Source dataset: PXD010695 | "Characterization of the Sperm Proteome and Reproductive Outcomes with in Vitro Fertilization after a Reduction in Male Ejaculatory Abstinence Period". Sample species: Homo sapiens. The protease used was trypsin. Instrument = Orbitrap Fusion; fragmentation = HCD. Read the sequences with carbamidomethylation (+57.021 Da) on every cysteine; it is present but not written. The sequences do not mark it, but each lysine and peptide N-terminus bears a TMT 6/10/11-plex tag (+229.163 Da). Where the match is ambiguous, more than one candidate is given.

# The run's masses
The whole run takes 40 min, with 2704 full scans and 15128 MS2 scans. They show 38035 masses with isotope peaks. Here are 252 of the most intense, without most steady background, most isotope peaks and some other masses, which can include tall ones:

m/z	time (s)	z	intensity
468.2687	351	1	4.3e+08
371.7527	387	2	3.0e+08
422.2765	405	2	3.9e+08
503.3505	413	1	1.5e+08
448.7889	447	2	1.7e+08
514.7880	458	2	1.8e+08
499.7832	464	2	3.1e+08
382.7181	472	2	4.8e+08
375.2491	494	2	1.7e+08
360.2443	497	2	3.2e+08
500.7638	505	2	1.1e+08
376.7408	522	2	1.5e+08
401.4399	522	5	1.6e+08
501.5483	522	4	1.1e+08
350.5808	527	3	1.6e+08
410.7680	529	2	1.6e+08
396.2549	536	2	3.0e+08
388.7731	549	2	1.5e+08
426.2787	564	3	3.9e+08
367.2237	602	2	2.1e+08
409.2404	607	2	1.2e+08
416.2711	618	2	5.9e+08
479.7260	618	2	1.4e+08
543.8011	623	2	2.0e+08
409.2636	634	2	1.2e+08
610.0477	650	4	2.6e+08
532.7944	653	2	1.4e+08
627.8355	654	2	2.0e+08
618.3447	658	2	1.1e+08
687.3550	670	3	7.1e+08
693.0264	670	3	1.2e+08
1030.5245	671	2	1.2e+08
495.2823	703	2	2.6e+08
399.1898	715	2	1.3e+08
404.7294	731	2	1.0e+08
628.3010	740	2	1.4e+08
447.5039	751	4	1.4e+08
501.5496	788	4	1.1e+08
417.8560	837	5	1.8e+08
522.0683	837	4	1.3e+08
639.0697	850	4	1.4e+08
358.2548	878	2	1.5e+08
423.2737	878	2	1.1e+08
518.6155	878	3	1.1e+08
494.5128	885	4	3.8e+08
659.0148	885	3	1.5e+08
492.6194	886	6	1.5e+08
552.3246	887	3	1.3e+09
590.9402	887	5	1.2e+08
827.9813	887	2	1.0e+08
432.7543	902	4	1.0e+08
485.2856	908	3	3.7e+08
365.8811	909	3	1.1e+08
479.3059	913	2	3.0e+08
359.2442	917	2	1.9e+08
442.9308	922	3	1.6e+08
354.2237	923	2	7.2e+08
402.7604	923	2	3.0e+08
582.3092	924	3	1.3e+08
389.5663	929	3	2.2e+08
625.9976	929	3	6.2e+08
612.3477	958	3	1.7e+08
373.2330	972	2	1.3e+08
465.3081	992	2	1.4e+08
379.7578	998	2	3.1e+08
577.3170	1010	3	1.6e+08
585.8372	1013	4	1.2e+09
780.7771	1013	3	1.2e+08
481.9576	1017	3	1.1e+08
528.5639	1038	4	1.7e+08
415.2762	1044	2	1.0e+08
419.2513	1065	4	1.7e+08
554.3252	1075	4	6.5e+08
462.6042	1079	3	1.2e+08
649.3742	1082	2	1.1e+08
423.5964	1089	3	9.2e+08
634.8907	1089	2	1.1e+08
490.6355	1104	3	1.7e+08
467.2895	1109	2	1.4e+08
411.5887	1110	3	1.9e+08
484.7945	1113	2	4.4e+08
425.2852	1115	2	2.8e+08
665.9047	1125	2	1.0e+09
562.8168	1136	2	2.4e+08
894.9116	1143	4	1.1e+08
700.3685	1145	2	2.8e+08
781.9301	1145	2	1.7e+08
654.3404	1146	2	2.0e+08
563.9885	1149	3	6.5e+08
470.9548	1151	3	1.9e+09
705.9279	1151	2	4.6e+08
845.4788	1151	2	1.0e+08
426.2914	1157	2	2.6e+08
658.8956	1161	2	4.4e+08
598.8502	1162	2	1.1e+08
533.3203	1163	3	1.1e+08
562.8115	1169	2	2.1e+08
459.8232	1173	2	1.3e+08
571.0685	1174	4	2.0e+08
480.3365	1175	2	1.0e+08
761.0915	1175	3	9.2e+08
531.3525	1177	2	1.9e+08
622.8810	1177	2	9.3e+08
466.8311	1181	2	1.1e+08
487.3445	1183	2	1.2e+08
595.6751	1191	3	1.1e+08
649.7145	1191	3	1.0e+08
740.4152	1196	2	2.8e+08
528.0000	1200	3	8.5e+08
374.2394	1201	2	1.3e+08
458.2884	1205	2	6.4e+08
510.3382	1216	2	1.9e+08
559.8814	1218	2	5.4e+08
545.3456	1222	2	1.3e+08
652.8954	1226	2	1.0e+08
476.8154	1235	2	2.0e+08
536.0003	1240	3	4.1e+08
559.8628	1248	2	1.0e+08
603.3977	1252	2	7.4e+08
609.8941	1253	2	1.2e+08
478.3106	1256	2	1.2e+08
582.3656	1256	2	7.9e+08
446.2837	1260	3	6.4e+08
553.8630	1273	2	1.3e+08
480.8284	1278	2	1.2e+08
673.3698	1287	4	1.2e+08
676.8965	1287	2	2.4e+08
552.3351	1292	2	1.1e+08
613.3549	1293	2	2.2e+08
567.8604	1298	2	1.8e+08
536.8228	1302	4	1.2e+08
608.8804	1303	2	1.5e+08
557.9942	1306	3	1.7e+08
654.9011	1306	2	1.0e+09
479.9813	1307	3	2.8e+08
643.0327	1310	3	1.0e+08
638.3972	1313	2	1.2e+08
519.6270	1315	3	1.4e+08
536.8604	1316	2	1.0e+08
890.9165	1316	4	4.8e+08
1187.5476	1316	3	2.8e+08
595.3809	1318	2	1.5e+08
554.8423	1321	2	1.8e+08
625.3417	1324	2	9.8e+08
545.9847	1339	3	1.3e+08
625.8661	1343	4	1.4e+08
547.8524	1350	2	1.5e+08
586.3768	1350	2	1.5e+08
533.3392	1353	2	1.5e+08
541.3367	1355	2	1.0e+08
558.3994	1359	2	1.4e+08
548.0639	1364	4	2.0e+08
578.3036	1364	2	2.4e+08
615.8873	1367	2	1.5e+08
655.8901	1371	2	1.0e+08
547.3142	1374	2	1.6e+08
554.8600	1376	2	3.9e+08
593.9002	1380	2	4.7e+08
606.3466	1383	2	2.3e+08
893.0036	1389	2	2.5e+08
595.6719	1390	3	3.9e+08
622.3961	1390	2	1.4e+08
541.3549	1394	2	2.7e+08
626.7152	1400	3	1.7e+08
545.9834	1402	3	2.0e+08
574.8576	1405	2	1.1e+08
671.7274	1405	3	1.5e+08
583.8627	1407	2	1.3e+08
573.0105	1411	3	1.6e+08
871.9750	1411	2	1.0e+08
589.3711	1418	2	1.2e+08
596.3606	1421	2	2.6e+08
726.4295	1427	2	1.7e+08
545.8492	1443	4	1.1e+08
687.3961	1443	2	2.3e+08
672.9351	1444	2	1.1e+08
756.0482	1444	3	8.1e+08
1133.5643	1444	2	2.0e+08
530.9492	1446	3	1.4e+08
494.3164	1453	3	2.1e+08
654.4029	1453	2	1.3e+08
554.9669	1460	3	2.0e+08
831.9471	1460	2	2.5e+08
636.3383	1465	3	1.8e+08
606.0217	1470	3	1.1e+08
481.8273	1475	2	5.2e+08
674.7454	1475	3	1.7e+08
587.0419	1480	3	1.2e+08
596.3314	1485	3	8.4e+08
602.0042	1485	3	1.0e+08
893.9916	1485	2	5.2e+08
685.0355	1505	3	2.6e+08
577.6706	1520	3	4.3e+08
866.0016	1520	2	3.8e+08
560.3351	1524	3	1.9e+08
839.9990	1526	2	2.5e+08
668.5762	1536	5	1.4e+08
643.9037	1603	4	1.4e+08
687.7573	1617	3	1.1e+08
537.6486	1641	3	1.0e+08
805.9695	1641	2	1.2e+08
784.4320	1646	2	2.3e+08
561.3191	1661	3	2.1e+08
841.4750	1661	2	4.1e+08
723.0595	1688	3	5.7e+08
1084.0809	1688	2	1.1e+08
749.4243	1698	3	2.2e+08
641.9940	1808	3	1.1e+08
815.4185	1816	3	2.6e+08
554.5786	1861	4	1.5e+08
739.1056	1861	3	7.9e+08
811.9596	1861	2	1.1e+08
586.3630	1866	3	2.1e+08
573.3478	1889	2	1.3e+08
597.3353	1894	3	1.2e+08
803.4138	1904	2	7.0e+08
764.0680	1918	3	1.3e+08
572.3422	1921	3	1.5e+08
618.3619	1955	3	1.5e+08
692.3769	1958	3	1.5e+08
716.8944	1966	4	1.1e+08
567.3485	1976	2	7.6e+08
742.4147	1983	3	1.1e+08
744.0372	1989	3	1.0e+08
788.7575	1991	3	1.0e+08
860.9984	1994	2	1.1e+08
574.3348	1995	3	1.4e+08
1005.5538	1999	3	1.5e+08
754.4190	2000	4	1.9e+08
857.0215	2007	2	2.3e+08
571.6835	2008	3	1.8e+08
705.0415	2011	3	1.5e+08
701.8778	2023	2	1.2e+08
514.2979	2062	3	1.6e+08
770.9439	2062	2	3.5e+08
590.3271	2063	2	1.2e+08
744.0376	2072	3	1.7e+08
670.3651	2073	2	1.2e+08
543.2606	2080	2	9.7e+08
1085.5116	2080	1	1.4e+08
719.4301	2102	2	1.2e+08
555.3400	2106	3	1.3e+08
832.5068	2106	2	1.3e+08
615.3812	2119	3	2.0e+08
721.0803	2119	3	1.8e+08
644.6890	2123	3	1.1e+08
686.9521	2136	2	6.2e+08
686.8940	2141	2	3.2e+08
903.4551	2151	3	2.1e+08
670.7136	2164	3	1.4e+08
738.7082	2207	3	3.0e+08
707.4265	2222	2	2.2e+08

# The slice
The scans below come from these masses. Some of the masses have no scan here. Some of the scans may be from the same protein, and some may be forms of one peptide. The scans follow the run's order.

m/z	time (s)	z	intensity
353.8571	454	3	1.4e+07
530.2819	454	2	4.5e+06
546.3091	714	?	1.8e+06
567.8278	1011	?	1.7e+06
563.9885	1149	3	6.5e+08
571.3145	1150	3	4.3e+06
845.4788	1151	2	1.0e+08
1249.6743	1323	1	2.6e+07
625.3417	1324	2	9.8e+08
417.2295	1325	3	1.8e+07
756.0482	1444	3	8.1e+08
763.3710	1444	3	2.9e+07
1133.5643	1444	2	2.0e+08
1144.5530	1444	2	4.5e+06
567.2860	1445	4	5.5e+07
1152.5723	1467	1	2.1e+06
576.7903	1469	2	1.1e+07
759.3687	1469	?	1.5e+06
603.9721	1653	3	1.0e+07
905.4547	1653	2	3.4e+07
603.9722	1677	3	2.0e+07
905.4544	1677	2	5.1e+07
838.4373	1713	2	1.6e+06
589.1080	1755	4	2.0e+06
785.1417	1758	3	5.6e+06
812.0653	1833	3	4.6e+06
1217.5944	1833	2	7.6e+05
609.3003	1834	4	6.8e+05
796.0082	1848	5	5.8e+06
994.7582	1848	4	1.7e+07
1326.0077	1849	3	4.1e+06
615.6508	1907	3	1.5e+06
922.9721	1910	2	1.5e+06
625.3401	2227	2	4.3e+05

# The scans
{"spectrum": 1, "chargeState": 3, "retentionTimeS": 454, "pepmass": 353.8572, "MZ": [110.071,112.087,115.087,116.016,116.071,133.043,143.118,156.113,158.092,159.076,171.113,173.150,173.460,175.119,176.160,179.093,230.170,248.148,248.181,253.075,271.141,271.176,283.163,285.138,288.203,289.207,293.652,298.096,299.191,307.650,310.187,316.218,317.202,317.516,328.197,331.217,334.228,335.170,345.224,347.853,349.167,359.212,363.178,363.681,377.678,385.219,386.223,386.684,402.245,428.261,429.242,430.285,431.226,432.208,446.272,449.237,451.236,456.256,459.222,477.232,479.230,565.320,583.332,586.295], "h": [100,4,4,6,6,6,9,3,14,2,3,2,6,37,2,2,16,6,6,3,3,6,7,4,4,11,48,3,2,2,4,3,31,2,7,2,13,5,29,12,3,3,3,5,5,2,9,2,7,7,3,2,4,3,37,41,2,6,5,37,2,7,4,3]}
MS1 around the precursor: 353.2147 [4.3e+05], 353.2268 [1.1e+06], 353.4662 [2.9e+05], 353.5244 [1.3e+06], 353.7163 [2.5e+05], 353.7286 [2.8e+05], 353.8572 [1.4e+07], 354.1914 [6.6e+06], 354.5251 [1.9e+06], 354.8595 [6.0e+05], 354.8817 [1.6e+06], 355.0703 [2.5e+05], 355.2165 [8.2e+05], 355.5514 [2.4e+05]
ID: SCHTGLR [0.99]
From: Lactotransferrin (LTF, P02788)
Ion assignments: 110.07 imm H; 112.09 imm R-NH3; 133.04 imm C(cam); 143.12 internal GL-CO; 158.09 y1-NH3; 159.08 internal TG; 171.11 internal GL; 175.12 y1; 230.17 intact tag; 271.18 y2-NH3; 283.16 y5-H2O²⁺; 288.20 y2; 289.21 a1; 298.10 internal CH; 307.65 b3²⁺; 317.20 b1; 328.20 y3-NH3; 345.22 y3; 347.85 parent-H2O³⁺; 349.17 b4-H2O²⁺; 363.18 y6-H2O²⁺; 377.68 b5-H2O²⁺; 386.68 b5²⁺; 428.26 y4-H2O; 429.24 y4-NH3; 446.27 y4; 449.24 a2; 459.22 b2-H2O; 477.23 b2; 565.32 y5-H2O; 583.33 y5; 586.30 a3

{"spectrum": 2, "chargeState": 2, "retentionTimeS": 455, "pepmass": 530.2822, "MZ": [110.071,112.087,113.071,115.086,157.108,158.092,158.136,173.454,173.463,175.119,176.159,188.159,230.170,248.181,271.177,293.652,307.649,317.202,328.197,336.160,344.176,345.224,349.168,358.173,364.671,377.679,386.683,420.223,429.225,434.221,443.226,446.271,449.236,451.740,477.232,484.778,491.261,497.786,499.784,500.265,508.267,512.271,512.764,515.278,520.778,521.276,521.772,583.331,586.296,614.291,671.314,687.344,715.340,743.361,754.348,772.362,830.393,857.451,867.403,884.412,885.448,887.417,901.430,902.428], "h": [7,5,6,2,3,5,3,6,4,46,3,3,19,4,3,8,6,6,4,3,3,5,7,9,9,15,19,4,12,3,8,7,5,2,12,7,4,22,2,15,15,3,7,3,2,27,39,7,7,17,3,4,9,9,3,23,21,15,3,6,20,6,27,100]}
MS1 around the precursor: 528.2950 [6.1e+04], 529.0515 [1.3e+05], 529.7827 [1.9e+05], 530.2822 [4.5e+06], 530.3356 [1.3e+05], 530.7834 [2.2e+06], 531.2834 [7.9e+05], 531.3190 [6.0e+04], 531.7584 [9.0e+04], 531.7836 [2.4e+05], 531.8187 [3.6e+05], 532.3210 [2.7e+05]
Same neutral mass as scan 1, in a different charge state and at about the same time. The peaks in common include scan 1's b1, b2, b5²⁺, y1, y3, y4 and y5.
ID: SCHTGLR [0.99]
From: Lactotransferrin (LTF, P02788)
Ion assignments: 110.07 imm H; 112.09 imm R-NH3; 157.11 y1-H2O; 158.09 y1-NH3; 175.12 y1; 230.17 intact tag; 271.18 y2-NH3; 317.20 b1; 328.20 y3-NH3; 345.22 y3; 349.17 b4-H2O²⁺; 358.17 b4²⁺; 377.68 b5-H2O²⁺; 386.68 b5²⁺; 434.22 b6-H2O²⁺; 443.23 b6²⁺; 446.27 y4; 449.24 a2; 477.23 b2; 521.28 parent-H2O²⁺; 521.77 parent-NH3²⁺; 583.33 y5; 586.30 a3; 614.29 b3; 687.34 a4; 715.34 b4; 743.36 y6; 754.35 b5-H2O; 772.36 b5; 857.45 a6; 885.45 b6

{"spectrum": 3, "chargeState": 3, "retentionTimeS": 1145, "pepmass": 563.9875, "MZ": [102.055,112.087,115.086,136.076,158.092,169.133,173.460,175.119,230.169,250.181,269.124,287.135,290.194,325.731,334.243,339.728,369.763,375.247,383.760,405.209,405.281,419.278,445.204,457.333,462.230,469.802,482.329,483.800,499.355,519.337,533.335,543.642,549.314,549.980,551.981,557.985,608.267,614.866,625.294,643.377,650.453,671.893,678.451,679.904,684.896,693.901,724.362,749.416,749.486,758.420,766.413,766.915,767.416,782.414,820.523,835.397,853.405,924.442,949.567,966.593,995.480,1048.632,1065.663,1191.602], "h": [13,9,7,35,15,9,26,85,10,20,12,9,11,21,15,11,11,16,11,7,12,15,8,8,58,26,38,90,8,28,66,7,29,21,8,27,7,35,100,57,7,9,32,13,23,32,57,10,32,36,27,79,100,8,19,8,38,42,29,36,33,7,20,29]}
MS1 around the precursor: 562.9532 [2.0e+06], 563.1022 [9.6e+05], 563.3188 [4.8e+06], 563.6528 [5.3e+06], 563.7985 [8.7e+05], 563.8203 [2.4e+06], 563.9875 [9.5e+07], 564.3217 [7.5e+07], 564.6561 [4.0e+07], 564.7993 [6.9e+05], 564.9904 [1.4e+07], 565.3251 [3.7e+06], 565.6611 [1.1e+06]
ID: LRPVAAEVYGTER [0.99]
From: Lactotransferrin (LTF, P02788)
Ion assignments: 102.06 imm E; 112.09 imm R-NH3; 136.08 imm Y; 158.09 y1-NH3; 175.12 y1; 230.17 intact tag; 250.18 b2²⁺; 287.14 y2-NH3; 290.19 b3-NH3²⁺; 339.73 b4-NH3²⁺; 375.25 b5-NH3²⁺; 383.76 b5²⁺; 405.21 y3; 419.28 b6²⁺; 445.20 y4-NH3; 462.23 y4; 482.33 b2-NH3; 483.80 b7²⁺; 499.36 b2; 533.34 b8²⁺; 557.99 parent-H2O³⁺; 608.27 y5-NH3; 614.87 b9²⁺; 625.29 y5; 643.38 b10²⁺; 678.45 b4-NH3; 684.90 b11-H2O²⁺; 693.90 b11²⁺; 724.36 y6; 749.42 b12-H2O²⁺; 749.49 b5-NH3; 758.42 b12²⁺; 820.52 b6-NH3; 835.40 y7-H2O; 853.41 y7; 924.44 y8; 949.57 b7-NH3; 966.59 b7; 995.48 y9; 1048.63 b8-NH3; 1065.66 b8; 1191.60 y11

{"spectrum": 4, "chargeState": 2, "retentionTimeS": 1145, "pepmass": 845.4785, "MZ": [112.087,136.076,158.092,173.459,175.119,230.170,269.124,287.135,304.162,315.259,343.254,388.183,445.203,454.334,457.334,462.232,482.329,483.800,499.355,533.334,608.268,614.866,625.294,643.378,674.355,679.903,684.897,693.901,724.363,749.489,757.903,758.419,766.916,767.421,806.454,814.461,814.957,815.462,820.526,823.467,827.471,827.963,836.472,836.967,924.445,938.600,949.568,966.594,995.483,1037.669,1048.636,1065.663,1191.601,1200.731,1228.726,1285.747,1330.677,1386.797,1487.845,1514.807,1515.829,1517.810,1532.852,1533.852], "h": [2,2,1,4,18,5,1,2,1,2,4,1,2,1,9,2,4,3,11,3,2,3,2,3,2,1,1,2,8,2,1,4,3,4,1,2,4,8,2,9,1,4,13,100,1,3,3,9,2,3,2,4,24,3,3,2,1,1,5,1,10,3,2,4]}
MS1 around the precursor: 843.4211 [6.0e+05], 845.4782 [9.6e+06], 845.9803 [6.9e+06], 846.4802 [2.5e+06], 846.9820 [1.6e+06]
Same neutral mass as scan 3, at another charge and at about the same time. The peaks in common include that scan's b12²⁺, y1, y4, y5, y6, y8, y9 and y11.
ID: LRPVAAEVYGTER [0.99]
From: Lactotransferrin (LTF, P02788)
Ion assignments: 112.09 imm R-NH3; 136.08 imm Y; 158.09 y1-NH3; 175.12 y1; 230.17 intact tag; 287.14 y2-NH3; 304.16 y2; 315.26 a1; 343.25 b1; 388.18 y3-NH3; 445.20 y4-NH3; 462.23 y4; 482.33 b2-NH3; 483.80 b7²⁺; 499.36 b2; 533.33 b8²⁺; 608.27 y5-NH3; 614.87 b9²⁺; 625.29 y5; 643.38 b10²⁺; 674.36 y12²⁺; 684.90 b11-H2O²⁺; 693.90 b11²⁺; 724.36 y6; 749.49 b5-NH3; 758.42 b12²⁺; 820.53 b6-NH3; 836.47 parent-H2O²⁺; 836.97 parent-NH3²⁺; 924.45 y8; 938.60 a7; 949.57 b7-NH3; 966.59 b7; 995.48 y9; 1037.67 a8; 1048.64 b8-NH3; 1065.66 b8; 1191.60 y11; 1200.73 a9; 1228.73 b9; 1285.75 b10; 1330.68 y12-NH3; 1386.80 b11; 1487.85 a12; 1515.83 b12

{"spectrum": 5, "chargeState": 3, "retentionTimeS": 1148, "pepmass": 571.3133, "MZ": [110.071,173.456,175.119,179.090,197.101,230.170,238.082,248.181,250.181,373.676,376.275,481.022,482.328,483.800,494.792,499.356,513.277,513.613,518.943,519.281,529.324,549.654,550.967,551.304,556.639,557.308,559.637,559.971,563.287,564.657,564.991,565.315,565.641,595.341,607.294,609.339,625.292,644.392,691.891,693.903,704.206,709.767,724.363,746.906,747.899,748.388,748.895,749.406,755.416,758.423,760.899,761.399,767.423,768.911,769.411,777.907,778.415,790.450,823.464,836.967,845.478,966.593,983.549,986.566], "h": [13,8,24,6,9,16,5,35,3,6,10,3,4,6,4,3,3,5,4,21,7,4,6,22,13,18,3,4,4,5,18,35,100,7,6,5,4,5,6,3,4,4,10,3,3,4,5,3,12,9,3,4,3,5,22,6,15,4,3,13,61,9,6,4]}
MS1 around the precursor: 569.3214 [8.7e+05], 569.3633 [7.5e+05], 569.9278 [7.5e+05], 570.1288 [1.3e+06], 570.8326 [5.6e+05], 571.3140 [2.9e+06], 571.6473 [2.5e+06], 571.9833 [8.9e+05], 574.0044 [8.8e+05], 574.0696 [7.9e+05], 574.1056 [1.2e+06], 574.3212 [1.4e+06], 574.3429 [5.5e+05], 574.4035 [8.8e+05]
ID: not identified

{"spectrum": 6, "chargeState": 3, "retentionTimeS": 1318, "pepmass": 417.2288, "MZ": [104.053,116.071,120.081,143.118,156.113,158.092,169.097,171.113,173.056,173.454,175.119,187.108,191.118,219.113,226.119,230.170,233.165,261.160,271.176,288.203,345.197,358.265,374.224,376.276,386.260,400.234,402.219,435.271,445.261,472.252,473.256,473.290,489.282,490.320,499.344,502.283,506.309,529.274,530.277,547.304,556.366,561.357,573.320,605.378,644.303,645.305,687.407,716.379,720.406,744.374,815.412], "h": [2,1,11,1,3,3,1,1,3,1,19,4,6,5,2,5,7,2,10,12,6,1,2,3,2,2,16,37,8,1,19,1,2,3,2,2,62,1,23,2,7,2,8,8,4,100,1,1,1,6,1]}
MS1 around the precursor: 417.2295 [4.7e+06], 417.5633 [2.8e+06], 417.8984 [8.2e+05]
ID: DGAGDVAFIR [0.99]
From: Lactotransferrin (LTF, P02788)
Ion assignments: 120.08 imm F; 143.12 internal VA-CO; 158.09 y1-NH3; 171.11 internal VA; 173.06 internal GD; 175.12 y1; 191.12 internal AF-CO; 219.11 internal AF; 230.17 intact tag; 233.17 internal FI-CO; 261.16 internal FI; 271.18 y2-NH3; 288.20 y2; 345.20 b1; 374.22 a2; 402.22 b2; 435.27 y3; 445.26 a3; 473.26 b3; 489.28 y4-NH3; 502.28 a4; 506.31 y4; 530.28 b4; 605.38 y5; 645.31 b5; 716.38 a6; 720.41 y6; 744.37 b6; 815.41 b7

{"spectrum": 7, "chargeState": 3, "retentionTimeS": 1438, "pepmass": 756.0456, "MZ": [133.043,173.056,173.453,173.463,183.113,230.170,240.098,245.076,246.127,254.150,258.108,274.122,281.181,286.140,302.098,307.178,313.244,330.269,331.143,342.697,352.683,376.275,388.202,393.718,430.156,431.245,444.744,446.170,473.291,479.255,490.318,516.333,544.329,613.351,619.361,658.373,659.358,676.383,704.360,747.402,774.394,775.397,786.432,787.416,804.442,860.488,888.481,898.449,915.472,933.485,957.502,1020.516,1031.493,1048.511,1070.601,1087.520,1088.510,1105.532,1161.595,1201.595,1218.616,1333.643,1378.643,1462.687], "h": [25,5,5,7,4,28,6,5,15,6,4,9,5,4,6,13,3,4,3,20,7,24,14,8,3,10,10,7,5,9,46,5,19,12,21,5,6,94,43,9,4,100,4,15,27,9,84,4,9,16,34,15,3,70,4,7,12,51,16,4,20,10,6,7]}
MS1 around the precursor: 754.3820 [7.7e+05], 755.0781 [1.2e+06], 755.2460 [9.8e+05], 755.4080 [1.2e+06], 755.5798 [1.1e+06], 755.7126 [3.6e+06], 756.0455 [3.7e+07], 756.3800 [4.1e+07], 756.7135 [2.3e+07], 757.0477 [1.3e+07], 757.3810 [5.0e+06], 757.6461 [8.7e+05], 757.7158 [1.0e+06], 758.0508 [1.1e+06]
ID: SNLCALCIGDEQGENK [0.99]
From: Lactotransferrin (LTF, P02788)
Ion assignments: 133.04 imm C(cam); 173.06 internal GD; 230.17 intact tag; 240.10 internal EQ-H2O; 245.08 internal DE; 246.13 internal LC-CO; 258.11 internal EQ; 274.12 internal LC; 286.14 internal IGD; 302.10 internal GDE; 331.14 internal CIG; 376.28 y1; 393.72 y5-H2O²⁺; 430.16 internal GDEQ; 431.25 b2; 446.17 internal CIGD; 473.29 y2-NH3; 490.32 y2; 516.33 a3; 544.33 b3; 619.36 y3; 658.37 y4-H2O; 659.36 y4-NH3; 676.38 y4; 704.36 b4; 747.40 a5; 775.40 b5; 786.43 y5-H2O; 787.42 y5-NH3; 804.44 y5; 860.49 a6; 888.48 b6; 915.47 y6-H2O; 933.49 y6; 1020.52 a7; 1031.49 b7-NH3; 1048.51 b7; 1087.52 y8-H2O; 1088.51 y8-NH3; 1105.53 y8; 1161.60 b8; 1201.60 b9-NH3; 1218.62 b9; 1333.64 b10; 1378.64 y10; 1462.69 b11

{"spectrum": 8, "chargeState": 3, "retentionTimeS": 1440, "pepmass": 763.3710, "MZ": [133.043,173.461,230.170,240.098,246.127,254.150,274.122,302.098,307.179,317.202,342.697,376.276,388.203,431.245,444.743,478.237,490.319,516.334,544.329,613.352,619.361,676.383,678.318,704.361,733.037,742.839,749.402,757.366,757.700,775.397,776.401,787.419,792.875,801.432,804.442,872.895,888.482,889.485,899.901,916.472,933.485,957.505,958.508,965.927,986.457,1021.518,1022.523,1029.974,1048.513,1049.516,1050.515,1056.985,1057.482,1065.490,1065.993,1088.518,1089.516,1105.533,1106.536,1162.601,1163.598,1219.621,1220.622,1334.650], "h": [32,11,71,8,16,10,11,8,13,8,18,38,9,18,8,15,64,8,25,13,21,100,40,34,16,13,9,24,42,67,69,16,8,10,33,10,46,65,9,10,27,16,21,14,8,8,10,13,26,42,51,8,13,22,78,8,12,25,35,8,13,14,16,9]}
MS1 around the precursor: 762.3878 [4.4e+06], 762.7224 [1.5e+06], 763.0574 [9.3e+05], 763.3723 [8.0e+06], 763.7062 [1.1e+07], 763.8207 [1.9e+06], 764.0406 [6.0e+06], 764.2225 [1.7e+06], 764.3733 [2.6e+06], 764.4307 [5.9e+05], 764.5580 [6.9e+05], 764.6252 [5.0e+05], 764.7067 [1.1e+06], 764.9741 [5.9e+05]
Compared with scan 7, this peptide measures about 21.98 Da heavier. Recurring here: that scan's b6, b7, y1, y2, y3, y4, y5 and y6.
ID: SNLCALCIGDEQGENK with a sodium ion in place of a proton (+21.982 Da) (unlocalised) [0.90]
From: Lactotransferrin (LTF, P02788)
Ion assignments: 133.04 imm C(cam); 230.17 intact tag; 246.13 internal LC-CO; 274.12 internal LC; 317.20 b1; 376.28 y1; 431.25 b2; 490.32 y2; 516.33 a3; 544.33 b3; 619.36 y3; 676.38 y4; 704.36 b4; 757.37 y11²⁺; 757.70 parent-NH3³⁺; 775.40 b5; 787.42 y5-NH3; 792.88 y12²⁺; 804.44 y5; 872.90 y13²⁺; 888.48 b6; 933.49 y6; 986.46 y15²⁺; 1048.51 b7

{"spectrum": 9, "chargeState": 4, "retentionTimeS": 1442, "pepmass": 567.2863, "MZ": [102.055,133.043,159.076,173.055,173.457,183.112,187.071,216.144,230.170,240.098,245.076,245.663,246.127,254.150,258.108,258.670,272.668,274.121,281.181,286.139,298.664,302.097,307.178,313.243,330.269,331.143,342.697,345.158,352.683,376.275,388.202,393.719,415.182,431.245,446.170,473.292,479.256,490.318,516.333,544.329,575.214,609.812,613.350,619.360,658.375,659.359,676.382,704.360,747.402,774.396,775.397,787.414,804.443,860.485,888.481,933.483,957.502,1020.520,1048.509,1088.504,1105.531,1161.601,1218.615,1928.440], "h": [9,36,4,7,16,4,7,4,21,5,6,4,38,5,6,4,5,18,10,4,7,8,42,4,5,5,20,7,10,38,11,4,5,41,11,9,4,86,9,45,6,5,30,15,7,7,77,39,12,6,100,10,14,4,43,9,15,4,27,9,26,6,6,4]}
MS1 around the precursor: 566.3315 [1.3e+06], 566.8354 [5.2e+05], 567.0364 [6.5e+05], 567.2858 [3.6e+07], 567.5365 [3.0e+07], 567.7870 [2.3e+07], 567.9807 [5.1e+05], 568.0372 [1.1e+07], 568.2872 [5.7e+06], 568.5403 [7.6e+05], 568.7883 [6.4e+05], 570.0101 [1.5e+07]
The same neutral mass as scan 7, at another charge and at about the same time. The peaks in common include scan 7's b9, y1, y2, y3, y4, y5, y6 and y8.
ID: SNLCALCIGDEQGENK [0.99]
From: Lactotransferrin (LTF, P02788)
Ion assignments: 102.06 imm E; 133.04 imm C(cam); 159.08 internal GE-CO; 173.06 internal GD; 187.07 internal GE; 230.17 intact tag; 240.10 internal EQ-H2O; 245.08 internal DE; 245.66 y2²⁺; 246.13 internal LC-CO; 258.11 internal EQ; 274.12 internal LC; 286.14 internal IGD; 302.10 internal GDE; 331.14 internal CIG; 345.16 internal LCA; 376.28 y1; 393.72 y5-H2O²⁺; 415.18 internal IGDE; 431.25 b2; 446.17 internal CIGD; 473.29 y2-NH3; 490.32 y2; 516.33 a3; 544.33 b3; 609.81 y9²⁺; 619.36 y3; 658.38 y4-H2O; 659.36 y4-NH3; 676.38 y4; 704.36 b4; 747.40 a5; 775.40 b5; 787.41 y5-NH3; 804.44 y5; 860.49 a6; 888.48 b6; 933.48 y6; 1020.52 a7; 1048.51 b7; 1088.50 y8-NH3; 1105.53 y8; 1161.60 b8; 1218.62 b9

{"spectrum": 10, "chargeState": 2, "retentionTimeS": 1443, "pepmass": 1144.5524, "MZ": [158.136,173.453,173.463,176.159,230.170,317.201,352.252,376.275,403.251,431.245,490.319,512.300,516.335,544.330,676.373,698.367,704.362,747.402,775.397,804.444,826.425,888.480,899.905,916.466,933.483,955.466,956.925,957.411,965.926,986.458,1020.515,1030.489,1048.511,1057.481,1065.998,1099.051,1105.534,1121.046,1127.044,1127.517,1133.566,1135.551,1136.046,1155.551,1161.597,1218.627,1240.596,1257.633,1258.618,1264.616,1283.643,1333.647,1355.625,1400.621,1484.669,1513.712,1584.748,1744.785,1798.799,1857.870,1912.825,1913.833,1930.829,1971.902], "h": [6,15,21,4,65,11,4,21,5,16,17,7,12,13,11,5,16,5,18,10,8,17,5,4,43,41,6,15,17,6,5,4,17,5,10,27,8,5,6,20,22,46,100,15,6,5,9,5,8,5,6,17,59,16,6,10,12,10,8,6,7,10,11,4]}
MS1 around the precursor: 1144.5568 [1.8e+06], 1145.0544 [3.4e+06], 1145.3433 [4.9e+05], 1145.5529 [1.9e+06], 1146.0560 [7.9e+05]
The same neutral mass as scan 8, in a different charge state and at about the same time. The peaks in common include scan 8's b5, b6, b7, y1, y2, y5, y6 and y15²⁺.
ID: SNLCALCIGDEQGENK with a sodium ion in place of a proton (+21.982 Da); the site is not settled [0.90]
From: Lactotransferrin (LTF, P02788)
Ion assignments: 230.17 intact tag; 317.20 b1; 376.28 y1; 403.25 a2; 431.25 b2; 490.32 y2; 516.34 a3; 544.33 b3; 704.36 b4; 747.40 a5; 775.40 b5; 804.44 y5; 888.48 b6; 916.47 y6-NH3; 933.48 y6; 986.46 y15²⁺; 1020.52 a7; 1048.51 b7; 1127.52 y8; 1135.55 parent-H2O²⁺; 1136.05 parent-NH3²⁺; 1161.60 b8; 1218.63 b9; 1240.60 y9; 1355.63 b10; 1400.62 y10; 1484.67 b11; 1513.71 y11; 1584.75 y12; 1744.79 y13; 1798.80 b14; 1857.87 y14; 1912.83 b15; 1913.83 b15 M+1; 1971.90 y15

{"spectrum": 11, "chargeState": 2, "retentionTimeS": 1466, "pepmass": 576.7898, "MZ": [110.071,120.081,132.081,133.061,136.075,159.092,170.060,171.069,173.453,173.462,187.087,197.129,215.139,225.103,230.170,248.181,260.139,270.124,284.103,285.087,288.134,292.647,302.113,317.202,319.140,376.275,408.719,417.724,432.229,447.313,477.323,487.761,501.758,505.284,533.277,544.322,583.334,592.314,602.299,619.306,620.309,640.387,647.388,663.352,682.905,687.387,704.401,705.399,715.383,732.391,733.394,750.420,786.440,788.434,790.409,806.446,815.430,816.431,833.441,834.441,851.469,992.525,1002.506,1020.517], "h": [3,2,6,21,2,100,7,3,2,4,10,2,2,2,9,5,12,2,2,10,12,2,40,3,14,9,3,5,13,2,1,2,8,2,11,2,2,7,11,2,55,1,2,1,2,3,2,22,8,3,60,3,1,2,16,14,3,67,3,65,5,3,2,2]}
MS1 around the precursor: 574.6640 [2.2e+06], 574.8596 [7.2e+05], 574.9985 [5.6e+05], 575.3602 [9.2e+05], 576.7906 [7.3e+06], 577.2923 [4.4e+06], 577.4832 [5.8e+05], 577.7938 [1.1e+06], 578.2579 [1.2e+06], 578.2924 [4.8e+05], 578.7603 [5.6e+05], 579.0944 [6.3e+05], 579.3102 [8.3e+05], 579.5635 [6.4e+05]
ID: SDTSLTWN [0.99]
From: Lactotransferrin (LTF, P02788)
Ion assignments: 133.06 y1; 159.09 imm W; 197.13 internal LT-H2O; 215.14 internal LT; 230.17 intact tag; 260.14 internal TW-CO; 270.12 internal TW-H2O; 288.13 internal TW; 302.11 y2-NH3; 317.20 b1; 319.14 y2; 432.23 b2; 505.28 a3; 533.28 b3; 592.31 a4; 602.30 b4-H2O; 620.31 b4; 705.40 a5; 715.38 b5-H2O; 733.39 b5; 806.45 a6; 816.43 b6-H2O; 834.44 b6; 992.53 a7; 1002.51 b7-H2O; 1020.52 b7

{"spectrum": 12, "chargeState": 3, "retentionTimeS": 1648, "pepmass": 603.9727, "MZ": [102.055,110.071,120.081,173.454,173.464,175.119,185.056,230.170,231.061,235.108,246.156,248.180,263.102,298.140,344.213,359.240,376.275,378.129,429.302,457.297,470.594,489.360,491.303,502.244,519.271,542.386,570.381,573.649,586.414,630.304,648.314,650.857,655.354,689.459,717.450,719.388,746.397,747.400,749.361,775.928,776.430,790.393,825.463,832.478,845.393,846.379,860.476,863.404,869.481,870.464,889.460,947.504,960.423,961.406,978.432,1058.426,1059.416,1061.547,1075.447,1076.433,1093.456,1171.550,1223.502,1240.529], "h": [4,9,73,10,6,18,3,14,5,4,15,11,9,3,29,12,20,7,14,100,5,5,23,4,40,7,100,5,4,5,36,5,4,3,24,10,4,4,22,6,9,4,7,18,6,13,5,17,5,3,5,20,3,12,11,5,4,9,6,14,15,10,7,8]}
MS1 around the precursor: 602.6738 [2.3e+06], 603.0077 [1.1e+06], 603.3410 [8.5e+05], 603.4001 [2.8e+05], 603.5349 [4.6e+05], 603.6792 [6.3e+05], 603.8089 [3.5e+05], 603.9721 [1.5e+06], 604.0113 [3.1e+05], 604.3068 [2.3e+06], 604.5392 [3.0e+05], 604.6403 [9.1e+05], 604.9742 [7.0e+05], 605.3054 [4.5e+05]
ID: NLLFN[Deamidated]DNTECLAR [0.99]
From: Lactotransferrin (LTF, P02788)
Ion assignments: 102.06 imm E; 120.08 imm F; 175.12 y1; 230.17 intact tag; 231.06 internal N[Deamidated]D; 235.11 internal FN[Deamidated]-CO; 246.16 y2; 263.10 internal FN[Deamidated]; 344.21 b1; 359.24 y3; 378.13 internal FN[Deamidated]D; 429.30 a2; 457.30 b2; 502.24 y4-NH3; 519.27 y4; 542.39 a3; 570.38 b3; 630.30 y5-H2O; 648.31 y5; 689.46 a4; 717.45 b4; 749.36 y6; 832.48 b5; 845.39 y7-H2O; 846.38 y7-NH3; 863.40 y7; 947.50 b6; 960.42 y8-H2O; 961.41 y8-NH3; 978.43 y8; 1061.55 b7; 1075.45 y9-H2O; 1076.43 y9-NH3; 1093.46 y9; 1223.50 y10-NH3; 1240.53 y10

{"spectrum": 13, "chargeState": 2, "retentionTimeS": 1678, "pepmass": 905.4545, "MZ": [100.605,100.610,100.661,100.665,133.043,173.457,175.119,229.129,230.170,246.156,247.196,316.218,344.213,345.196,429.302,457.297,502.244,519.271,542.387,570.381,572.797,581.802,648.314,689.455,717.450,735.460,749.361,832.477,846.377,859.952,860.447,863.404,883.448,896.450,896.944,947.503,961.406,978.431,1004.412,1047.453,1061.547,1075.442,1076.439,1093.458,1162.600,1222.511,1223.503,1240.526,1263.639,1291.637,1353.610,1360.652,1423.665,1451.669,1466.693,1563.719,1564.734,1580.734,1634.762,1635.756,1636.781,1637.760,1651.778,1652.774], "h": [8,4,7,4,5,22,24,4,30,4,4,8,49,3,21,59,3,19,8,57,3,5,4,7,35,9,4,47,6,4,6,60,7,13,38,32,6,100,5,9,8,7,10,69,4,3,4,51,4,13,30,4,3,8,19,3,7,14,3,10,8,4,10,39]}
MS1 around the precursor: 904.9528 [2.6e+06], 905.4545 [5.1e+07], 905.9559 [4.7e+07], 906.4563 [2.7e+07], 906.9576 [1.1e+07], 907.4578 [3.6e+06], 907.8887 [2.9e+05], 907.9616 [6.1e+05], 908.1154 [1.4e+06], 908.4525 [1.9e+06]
Same neutral mass as scan 12, in a different charge state. Shared peaks include scan 12's y2, y4, y5, y6, y7, y8, y9 and y10.
ID: NLLFN[Deamidated]DNTECLAR [0.99]
From: Lactotransferrin (LTF, P02788)
Ion assignments: 133.04 imm C(cam); 175.12 y1; 229.13 y2-NH3; 230.17 intact tag; 246.16 y2; 316.22 a1; 344.21 b1; 429.30 a2; 457.30 b2; 502.24 y4-NH3; 519.27 y4; 542.39 a3; 570.38 b3; 648.31 y5; 689.46 a4; 717.45 b4; 749.36 y6; 832.48 b5; 846.38 y7-NH3; 863.40 y7; 896.45 parent-H2O²⁺; 896.94 parent-NH3²⁺; 947.50 b6; 961.41 y8-NH3; 978.43 y8; 1061.55 b7; 1075.44 y9-H2O; 1076.44 y9-NH3; 1093.46 y9; 1162.60 b8; 1222.51 y10-H2O; 1223.50 y10-NH3; 1240.53 y10; 1263.64 a9; 1291.64 b9; 1353.61 y11; 1423.67 a10; 1451.67 b10; 1466.69 y12

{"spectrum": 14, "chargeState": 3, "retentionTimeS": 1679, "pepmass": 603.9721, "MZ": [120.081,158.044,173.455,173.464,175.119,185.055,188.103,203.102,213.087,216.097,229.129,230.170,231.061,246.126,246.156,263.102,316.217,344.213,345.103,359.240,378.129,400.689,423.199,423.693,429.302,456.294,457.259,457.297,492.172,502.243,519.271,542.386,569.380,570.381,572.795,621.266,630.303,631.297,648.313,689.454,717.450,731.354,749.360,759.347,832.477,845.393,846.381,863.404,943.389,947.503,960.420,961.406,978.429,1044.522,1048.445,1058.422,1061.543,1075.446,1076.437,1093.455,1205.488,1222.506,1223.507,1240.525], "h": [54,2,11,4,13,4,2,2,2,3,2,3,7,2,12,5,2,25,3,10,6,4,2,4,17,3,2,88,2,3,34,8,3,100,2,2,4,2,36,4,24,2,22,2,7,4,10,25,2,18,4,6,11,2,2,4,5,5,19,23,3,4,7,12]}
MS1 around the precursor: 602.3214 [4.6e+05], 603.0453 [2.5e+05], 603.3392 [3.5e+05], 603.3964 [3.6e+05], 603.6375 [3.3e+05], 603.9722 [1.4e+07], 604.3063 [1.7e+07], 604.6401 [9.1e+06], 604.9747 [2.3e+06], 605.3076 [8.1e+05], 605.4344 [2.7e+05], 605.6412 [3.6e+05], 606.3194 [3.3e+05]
The same neutral mass as scan 13, at another charge and at about the same time. Recurring here: scan 13's y2, y4, y5, y6, y7, y8, y9 and y10.
ID: NLLFN[Deamidated]DNTECLAR [0.99]
From: Lactotransferrin (LTF, P02788)
Ion assignments: 120.08 imm F; 175.12 y1; 188.10 internal NT-CO; 216.10 internal NT; 229.13 y2-NH3; 230.17 intact tag; 231.06 internal N[Deamidated]D; 246.16 y2; 263.10 internal FN[Deamidated]; 316.22 a1; 344.21 b1; 345.10 internal N[Deamidated]DN; 359.24 y3; 378.13 internal FN[Deamidated]D; 423.20 y7-H2O²⁺; 423.69 y7-NH3²⁺; 429.30 a2; 457.30 b2; 492.17 internal FN[Deamidated]DN; 502.24 y4-NH3; 519.27 y4; 542.39 a3; 570.38 b3; 630.30 y5-H2O; 648.31 y5; 689.45 a4; 717.45 b4; 731.35 y6-H2O; 749.36 y6; 832.48 b5; 845.39 y7-H2O; 846.38 y7-NH3; 863.40 y7; 947.50 b6; 960.42 y8-H2O; 961.41 y8-NH3; 978.43 y8; 1044.52 b7-NH3; 1061.54 b7; 1075.45 y9-H2O; 1076.44 y9-NH3; 1093.46 y9; 1222.51 y10-H2O; 1223.51 y10-NH3; 1240.53 y10

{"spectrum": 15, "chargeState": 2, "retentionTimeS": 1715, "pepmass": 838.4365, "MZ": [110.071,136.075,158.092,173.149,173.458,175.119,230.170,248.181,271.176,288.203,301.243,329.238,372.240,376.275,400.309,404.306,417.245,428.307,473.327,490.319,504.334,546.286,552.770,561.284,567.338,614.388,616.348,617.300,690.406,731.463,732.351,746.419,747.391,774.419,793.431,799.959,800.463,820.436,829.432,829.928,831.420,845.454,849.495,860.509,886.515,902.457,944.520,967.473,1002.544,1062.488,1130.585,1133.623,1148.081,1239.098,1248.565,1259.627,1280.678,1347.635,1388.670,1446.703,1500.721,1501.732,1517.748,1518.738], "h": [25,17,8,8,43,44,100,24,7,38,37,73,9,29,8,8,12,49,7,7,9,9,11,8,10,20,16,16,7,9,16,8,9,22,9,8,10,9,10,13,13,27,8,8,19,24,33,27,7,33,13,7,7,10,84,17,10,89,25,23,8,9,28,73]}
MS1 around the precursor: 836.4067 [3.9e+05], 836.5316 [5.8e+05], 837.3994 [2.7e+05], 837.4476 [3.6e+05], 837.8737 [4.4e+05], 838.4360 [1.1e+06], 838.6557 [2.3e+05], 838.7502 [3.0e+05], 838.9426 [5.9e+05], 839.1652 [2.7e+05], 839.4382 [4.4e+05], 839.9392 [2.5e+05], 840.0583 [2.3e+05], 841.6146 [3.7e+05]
ID: VVWCAVGEQ[Deamidated]ELR [0.99]
From: Lactotransferrin (LTF, P02788)
Ion assignments: 158.09 y1-NH3; 175.12 y1; 230.17 intact tag; 271.18 y2-NH3; 288.20 y2; 301.24 a1; 329.24 b1; 400.31 a2; 417.25 y3; 428.31 b2; 546.29 y4; 614.39 b3; 732.35 y6; 746.42 a4; 774.42 b4; 829.43 parent-H2O²⁺; 829.93 parent-NH3²⁺; 831.42 y7; 845.45 b5; 902.46 y8; 944.52 b6; 1062.49 y9; 1130.59 b8; 1248.57 y10; 1259.63 b9; 1347.64 y11; 1388.67 b10

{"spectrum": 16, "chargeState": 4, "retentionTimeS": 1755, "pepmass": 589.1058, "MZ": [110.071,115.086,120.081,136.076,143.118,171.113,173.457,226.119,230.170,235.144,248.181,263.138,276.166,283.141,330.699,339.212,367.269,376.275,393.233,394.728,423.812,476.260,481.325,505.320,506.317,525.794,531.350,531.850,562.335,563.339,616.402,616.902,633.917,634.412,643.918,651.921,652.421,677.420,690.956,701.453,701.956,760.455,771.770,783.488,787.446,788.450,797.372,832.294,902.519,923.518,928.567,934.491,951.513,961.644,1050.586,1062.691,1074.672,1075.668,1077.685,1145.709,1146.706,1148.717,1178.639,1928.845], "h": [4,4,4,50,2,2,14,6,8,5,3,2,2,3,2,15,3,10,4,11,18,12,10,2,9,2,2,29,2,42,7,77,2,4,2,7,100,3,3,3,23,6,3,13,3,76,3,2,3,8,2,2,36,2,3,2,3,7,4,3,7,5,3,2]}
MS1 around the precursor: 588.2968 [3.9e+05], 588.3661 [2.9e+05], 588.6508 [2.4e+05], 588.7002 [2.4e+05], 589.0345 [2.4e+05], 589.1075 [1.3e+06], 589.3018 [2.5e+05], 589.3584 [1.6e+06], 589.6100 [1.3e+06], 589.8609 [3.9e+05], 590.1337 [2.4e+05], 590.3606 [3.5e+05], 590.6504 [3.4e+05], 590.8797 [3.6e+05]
ID: YLGPQYVAGITN[Deamidated]LKK [0.99]
From: Lactotransferrin (LTF, P02788)
Ion assignments: 136.08 imm Y; 143.12 internal LG-CO; 171.11 internal LG; 226.12 internal PQ; 230.17 intact tag; 235.14 internal YV-CO; 263.14 internal YV; 283.14 internal GPQ; 367.27 y2²⁺; 376.28 y1; 393.23 b1; 423.81 y3²⁺; 481.33 y4²⁺; 506.32 b2; 531.85 y5²⁺; 563.34 b3; 616.90 y7²⁺; 652.42 y8²⁺; 701.96 y9²⁺; 760.46 a5; 783.49 y10²⁺; 788.45 b5; 923.52 a6; 934.49 b6-NH3; 951.51 b6; 961.64 y4; 1050.59 b7; 1062.69 y5; 1178.64 b9

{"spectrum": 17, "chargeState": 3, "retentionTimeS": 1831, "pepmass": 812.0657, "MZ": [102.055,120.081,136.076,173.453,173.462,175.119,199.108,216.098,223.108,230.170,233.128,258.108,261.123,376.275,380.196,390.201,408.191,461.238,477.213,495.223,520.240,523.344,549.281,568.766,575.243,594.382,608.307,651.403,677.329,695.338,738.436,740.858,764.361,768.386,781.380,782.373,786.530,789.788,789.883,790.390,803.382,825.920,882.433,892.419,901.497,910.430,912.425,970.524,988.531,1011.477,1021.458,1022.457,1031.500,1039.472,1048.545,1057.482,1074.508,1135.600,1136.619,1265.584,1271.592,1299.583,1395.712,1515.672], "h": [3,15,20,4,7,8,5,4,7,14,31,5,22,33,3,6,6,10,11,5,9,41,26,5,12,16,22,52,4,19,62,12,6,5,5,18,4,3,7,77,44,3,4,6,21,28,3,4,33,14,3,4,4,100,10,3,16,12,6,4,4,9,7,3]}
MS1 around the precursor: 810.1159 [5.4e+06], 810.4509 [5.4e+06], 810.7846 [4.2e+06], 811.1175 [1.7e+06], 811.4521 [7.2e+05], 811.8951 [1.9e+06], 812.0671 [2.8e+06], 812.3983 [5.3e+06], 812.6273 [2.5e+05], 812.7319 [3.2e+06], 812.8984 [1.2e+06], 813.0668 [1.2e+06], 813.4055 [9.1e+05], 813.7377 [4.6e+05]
ID: CAFSSQEPYFSYSGAFK [0.99]
From: Lactotransferrin (LTF, P02788)
Ion assignments: 102.06 imm E; 120.08 imm F; 136.08 imm Y; 216.10 internal SQ; 230.17 intact tag; 233.13 internal PY-CO; 258.11 internal QE; 261.12 internal PY; 376.28 y1; 390.20 b1; 408.19 internal PYF; 461.24 b2; 495.22 internal PYFS; 523.34 y2; 594.38 y3; 608.31 b3; 651.40 y4; 677.33 b4-H2O; 695.34 b4; 738.44 y5; 764.36 b5-H2O; 782.37 b5; 882.43 a6; 892.42 b6-H2O; 901.50 y6; 910.43 b6; 970.52 y7-H2O; 988.53 y7; 1011.48 a7; 1021.46 b7-H2O; 1022.46 b7-H2O M+1; 1039.47 b7; 1135.60 y8; 1271.59 a9; 1299.58 b9; 1395.71 y10; 1515.67 b11-H2O

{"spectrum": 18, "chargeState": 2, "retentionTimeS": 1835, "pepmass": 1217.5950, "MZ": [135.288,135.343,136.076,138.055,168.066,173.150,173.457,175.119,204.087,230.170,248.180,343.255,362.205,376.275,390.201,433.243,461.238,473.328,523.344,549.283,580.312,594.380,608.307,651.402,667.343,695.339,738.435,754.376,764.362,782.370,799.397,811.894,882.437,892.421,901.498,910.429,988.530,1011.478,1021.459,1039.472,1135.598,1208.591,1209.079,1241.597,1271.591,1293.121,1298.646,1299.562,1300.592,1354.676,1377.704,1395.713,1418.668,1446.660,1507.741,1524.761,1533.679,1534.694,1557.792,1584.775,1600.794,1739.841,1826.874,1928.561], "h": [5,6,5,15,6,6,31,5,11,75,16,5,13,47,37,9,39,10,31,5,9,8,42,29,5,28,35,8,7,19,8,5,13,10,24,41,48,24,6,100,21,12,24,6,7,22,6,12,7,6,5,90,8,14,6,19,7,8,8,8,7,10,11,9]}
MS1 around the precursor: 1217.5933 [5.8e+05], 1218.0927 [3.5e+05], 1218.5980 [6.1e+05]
The same neutral mass as scan 17, at another charge and at about the same time. Shared peaks include that scan's y2, y3, y4, y5, y6, y7, y8 and y10.
ID: CAFSSQEPYFSYSGAFK [0.99]
From: Lactotransferrin (LTF, P02788)
Ion assignments: 136.08 imm Y; 230.17 intact tag; 362.21 a1; 376.28 y1; 390.20 b1; 433.24 a2; 461.24 b2; 523.34 y2; 580.31 a3; 594.38 y3; 608.31 b3; 651.40 y4; 667.34 a4; 695.34 b4; 738.44 y5; 754.38 y11-NH3²⁺; 764.36 b5-H2O; 782.37 b5; 882.44 a6; 892.42 b6-H2O; 901.50 y6; 910.43 b6; 988.53 y7; 1011.48 a7; 1021.46 b7-H2O; 1039.47 b7; 1135.60 y8; 1208.59 parent-H2O²⁺; 1209.08 parent-NH3²⁺; 1377.70 y10-H2O; 1395.71 y10; 1418.67 a10; 1446.66 b10; 1507.74 y11-NH3; 1524.76 y11; 1533.68 b11; 1534.69 b11 M+1; 1739.84 y13; 1826.87 y14

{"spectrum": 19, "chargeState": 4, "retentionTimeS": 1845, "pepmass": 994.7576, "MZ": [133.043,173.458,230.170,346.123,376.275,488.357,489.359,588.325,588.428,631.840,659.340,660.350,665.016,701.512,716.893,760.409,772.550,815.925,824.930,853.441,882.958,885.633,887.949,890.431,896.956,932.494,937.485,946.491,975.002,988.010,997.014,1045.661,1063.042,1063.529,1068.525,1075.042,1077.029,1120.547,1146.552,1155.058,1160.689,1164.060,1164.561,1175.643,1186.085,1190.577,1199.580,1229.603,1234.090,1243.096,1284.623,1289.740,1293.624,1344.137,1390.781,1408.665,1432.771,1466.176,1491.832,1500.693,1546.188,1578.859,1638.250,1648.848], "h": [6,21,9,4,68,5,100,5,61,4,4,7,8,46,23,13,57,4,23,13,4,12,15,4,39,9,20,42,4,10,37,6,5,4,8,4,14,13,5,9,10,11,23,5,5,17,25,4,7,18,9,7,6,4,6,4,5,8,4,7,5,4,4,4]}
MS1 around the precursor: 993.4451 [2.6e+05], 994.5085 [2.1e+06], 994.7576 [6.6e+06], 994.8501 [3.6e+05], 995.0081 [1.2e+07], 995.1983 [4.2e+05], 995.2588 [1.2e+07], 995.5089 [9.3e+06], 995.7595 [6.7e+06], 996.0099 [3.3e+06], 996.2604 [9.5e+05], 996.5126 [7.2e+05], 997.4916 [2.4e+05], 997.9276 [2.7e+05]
ID: KCNQWSGLSEGSVTCSSASTTEDCIALVLK [0.99]
From: Lactotransferrin (LTF, P02788)
Ion assignments: 133.04 imm C(cam); 230.17 intact tag; 346.12 internal TED; 376.28 y1; 489.36 y2; 588.33 b5²⁺; 588.43 y3; 631.84 b6²⁺; 660.35 b7²⁺; 701.51 y4; 716.89 b8²⁺; 760.41 b9²⁺; 772.55 y5; 815.93 b10-H2O²⁺; 824.93 b10²⁺; 853.44 b11²⁺; 885.63 y6; 887.95 b12-H2O²⁺; 896.96 b12²⁺; 937.49 b13-H2O²⁺; 946.49 b13²⁺; 988.01 b14-H2O²⁺; 997.01 b14²⁺; 1045.66 y7; 1068.53 b15-NH3²⁺; 1077.03 b15²⁺; 1120.55 b16²⁺; 1155.06 b17-H2O²⁺; 1160.69 y8; 1164.06 b17²⁺; 1164.56 b17²⁺ M+1; 1175.64 b5; 1190.58 b18-H2O²⁺; 1199.58 b18²⁺; 1234.09 b19-H2O²⁺; 1243.10 b19²⁺; 1284.62 b20-H2O²⁺; 1289.74 y9; 1293.62 b20²⁺; 1344.14 b21²⁺; 1390.78 y10; 1408.67 b22²⁺; 1432.77 b8; 1466.18 b23²⁺; 1491.83 y11; 1546.19 b24²⁺; 1578.86 y12; 1638.25 b26²⁺; 1648.85 b10

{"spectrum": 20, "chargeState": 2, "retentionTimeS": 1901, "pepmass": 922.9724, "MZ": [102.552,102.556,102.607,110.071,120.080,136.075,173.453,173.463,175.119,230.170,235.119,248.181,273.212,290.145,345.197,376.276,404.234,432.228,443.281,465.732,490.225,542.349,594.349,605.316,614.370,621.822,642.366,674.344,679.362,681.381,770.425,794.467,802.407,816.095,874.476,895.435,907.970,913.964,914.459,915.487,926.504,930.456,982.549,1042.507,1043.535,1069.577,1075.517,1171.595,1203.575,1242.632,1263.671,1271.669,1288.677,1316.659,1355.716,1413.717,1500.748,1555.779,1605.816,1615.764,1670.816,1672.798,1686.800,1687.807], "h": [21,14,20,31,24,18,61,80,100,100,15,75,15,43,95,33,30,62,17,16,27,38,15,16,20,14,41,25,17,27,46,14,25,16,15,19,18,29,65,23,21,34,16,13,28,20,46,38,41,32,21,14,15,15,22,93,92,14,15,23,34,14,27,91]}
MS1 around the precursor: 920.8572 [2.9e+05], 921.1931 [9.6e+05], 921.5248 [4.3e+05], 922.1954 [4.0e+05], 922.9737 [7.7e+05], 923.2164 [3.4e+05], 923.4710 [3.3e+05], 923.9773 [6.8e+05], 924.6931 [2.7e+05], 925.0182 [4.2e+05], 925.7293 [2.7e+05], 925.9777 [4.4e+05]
ID: DSPIQCIQAIAEN[Deamidated]R [0.99]
From: Lactotransferrin (LTF, P02788)
Ion assignments: 175.12 y1; 230.17 intact tag; 290.15 y2; 345.20 b1; 404.23 a2; 432.23 b2; 490.23 y4; 614.37 a4; 642.37 b4; 674.34 y6; 770.43 b5; 802.41 y7; 913.96 parent-H2O²⁺; 914.46 parent-NH3²⁺; 915.49 y8; 930.46 b6; 1043.54 b7; 1075.52 y9; 1171.60 b8; 1203.58 y10; 1242.63 b9; 1316.66 y11; 1355.72 b10; 1413.72 y12; 1500.75 y13; 1670.82 b13

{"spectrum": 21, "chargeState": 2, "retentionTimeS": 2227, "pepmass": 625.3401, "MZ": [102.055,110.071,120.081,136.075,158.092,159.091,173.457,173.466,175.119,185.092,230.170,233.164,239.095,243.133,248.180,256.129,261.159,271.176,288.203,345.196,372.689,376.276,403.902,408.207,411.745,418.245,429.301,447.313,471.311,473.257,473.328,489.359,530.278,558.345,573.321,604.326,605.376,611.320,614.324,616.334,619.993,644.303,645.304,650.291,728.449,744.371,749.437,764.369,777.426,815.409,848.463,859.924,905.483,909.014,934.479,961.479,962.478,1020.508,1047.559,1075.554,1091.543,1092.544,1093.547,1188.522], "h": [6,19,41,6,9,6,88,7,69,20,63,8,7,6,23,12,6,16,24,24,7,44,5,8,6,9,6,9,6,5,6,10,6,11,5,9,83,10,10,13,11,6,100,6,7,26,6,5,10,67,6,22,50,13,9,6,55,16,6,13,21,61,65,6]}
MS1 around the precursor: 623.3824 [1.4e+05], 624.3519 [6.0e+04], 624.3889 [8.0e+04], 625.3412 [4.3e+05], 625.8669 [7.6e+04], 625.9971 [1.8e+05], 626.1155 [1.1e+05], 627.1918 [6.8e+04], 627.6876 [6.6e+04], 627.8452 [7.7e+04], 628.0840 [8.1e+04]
The same neutral mass as scan 6, at another charge, but 15 min later. Shared peaks include scan 6's b3, b4, b5, b6, b7, y1, y2 and y5.
ID: DGAGDVAFIR [0.99]
From: Lactotransferrin (LTF, P02788)
Ion assignments: 120.08 imm F; 158.09 y1-NH3; 175.12 y1; 230.17 intact tag; 233.16 internal FI-CO; 261.16 internal FI; 271.18 y2-NH3; 288.20 y2; 345.20 b1; 418.25 y3-NH3; 473.26 b3; 530.28 b4; 605.38 y5; 616.33 parent-H2O²⁺; 645.30 b5; 744.37 b6; 777.43 y7; 815.41 b7; 848.46 y8; 905.48 y9; 934.48 a8; 962.48 b8; 1075.55 b9

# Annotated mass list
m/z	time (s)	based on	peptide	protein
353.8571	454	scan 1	SCHTGLR	LTF
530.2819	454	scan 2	SCHTGLR	LTF
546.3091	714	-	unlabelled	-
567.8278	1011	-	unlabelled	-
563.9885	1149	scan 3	LRPVAAEVYGTER	LTF
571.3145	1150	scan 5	unlabelled	-
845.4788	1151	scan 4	LRPVAAEVYGTER	LTF
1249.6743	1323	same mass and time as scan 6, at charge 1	DGAGDVAFIR	LTF
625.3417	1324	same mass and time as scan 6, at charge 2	DGAGDVAFIR	LTF
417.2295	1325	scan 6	DGAGDVAFIR	LTF
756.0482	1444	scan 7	SNLCALCIGDEQGENK	LTF
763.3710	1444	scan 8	SNLCALCIGDEQGENK with a sodium ion in place of a proton (+21.982 Da); the site is not settled	LTF
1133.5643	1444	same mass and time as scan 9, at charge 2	SNLCALCIGDEQGENK	LTF
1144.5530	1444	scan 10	SNLCALCIGDEQGENK, carrying a sodium ion in place of a proton (+21.982 Da) at an undetermined site	LTF
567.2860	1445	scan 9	SNLCALCIGDEQGENK	LTF
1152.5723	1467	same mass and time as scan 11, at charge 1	SDTSLTWN	LTF
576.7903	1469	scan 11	SDTSLTWN	LTF
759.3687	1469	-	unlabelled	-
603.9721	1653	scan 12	NLLFN[Deamidated]DNTECLAR	LTF
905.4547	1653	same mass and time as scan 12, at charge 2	NLLFN[Deamidated]DNTECLAR	LTF
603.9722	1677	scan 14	NLLFN[Deamidated]DNTECLAR	LTF
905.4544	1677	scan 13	NLLFN[Deamidated]DNTECLAR	LTF
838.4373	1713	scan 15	VVWCAVGEQ[Deamidated]ELR	LTF
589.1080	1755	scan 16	YLGPQYVAGITN[Deamidated]LKK	LTF
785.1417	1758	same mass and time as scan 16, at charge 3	YLGPQYVAGITN[Deamidated]LKK	LTF
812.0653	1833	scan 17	CAFSSQEPYFSYSGAFK	LTF
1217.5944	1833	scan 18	CAFSSQEPYFSYSGAFK	LTF
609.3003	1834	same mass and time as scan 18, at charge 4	CAFSSQEPYFSYSGAFK	LTF
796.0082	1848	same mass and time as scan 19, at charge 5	KCNQWSGLSEGSVTCSSASTTEDCIALVLK	LTF
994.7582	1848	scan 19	KCNQWSGLSEGSVTCSSASTTEDCIALVLK	LTF
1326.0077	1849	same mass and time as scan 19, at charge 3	KCNQWSGLSEGSVTCSSASTTEDCIALVLK	LTF
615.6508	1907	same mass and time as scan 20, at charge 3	DSPIQCIQAIAEN[Deamidated]R	LTF
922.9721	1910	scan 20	DSPIQCIQAIAEN[Deamidated]R	LTF
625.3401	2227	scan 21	DGAGDVAFIR	LTF

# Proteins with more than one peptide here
- Scans 1, 2, 3, 4, 6, 7, 8, 9, 10, 11, 12, 13, 14, 15, 16, 17, 18, 19, 20 and 21: 11 peptides of Lactotransferrin (LTF, P02788). These scans cover residues 59-72, 93-105, 133-139, 200-216, 220-229, 364-405, 463-470, 520-535, 659-671 and 681-695 of its 710 residues.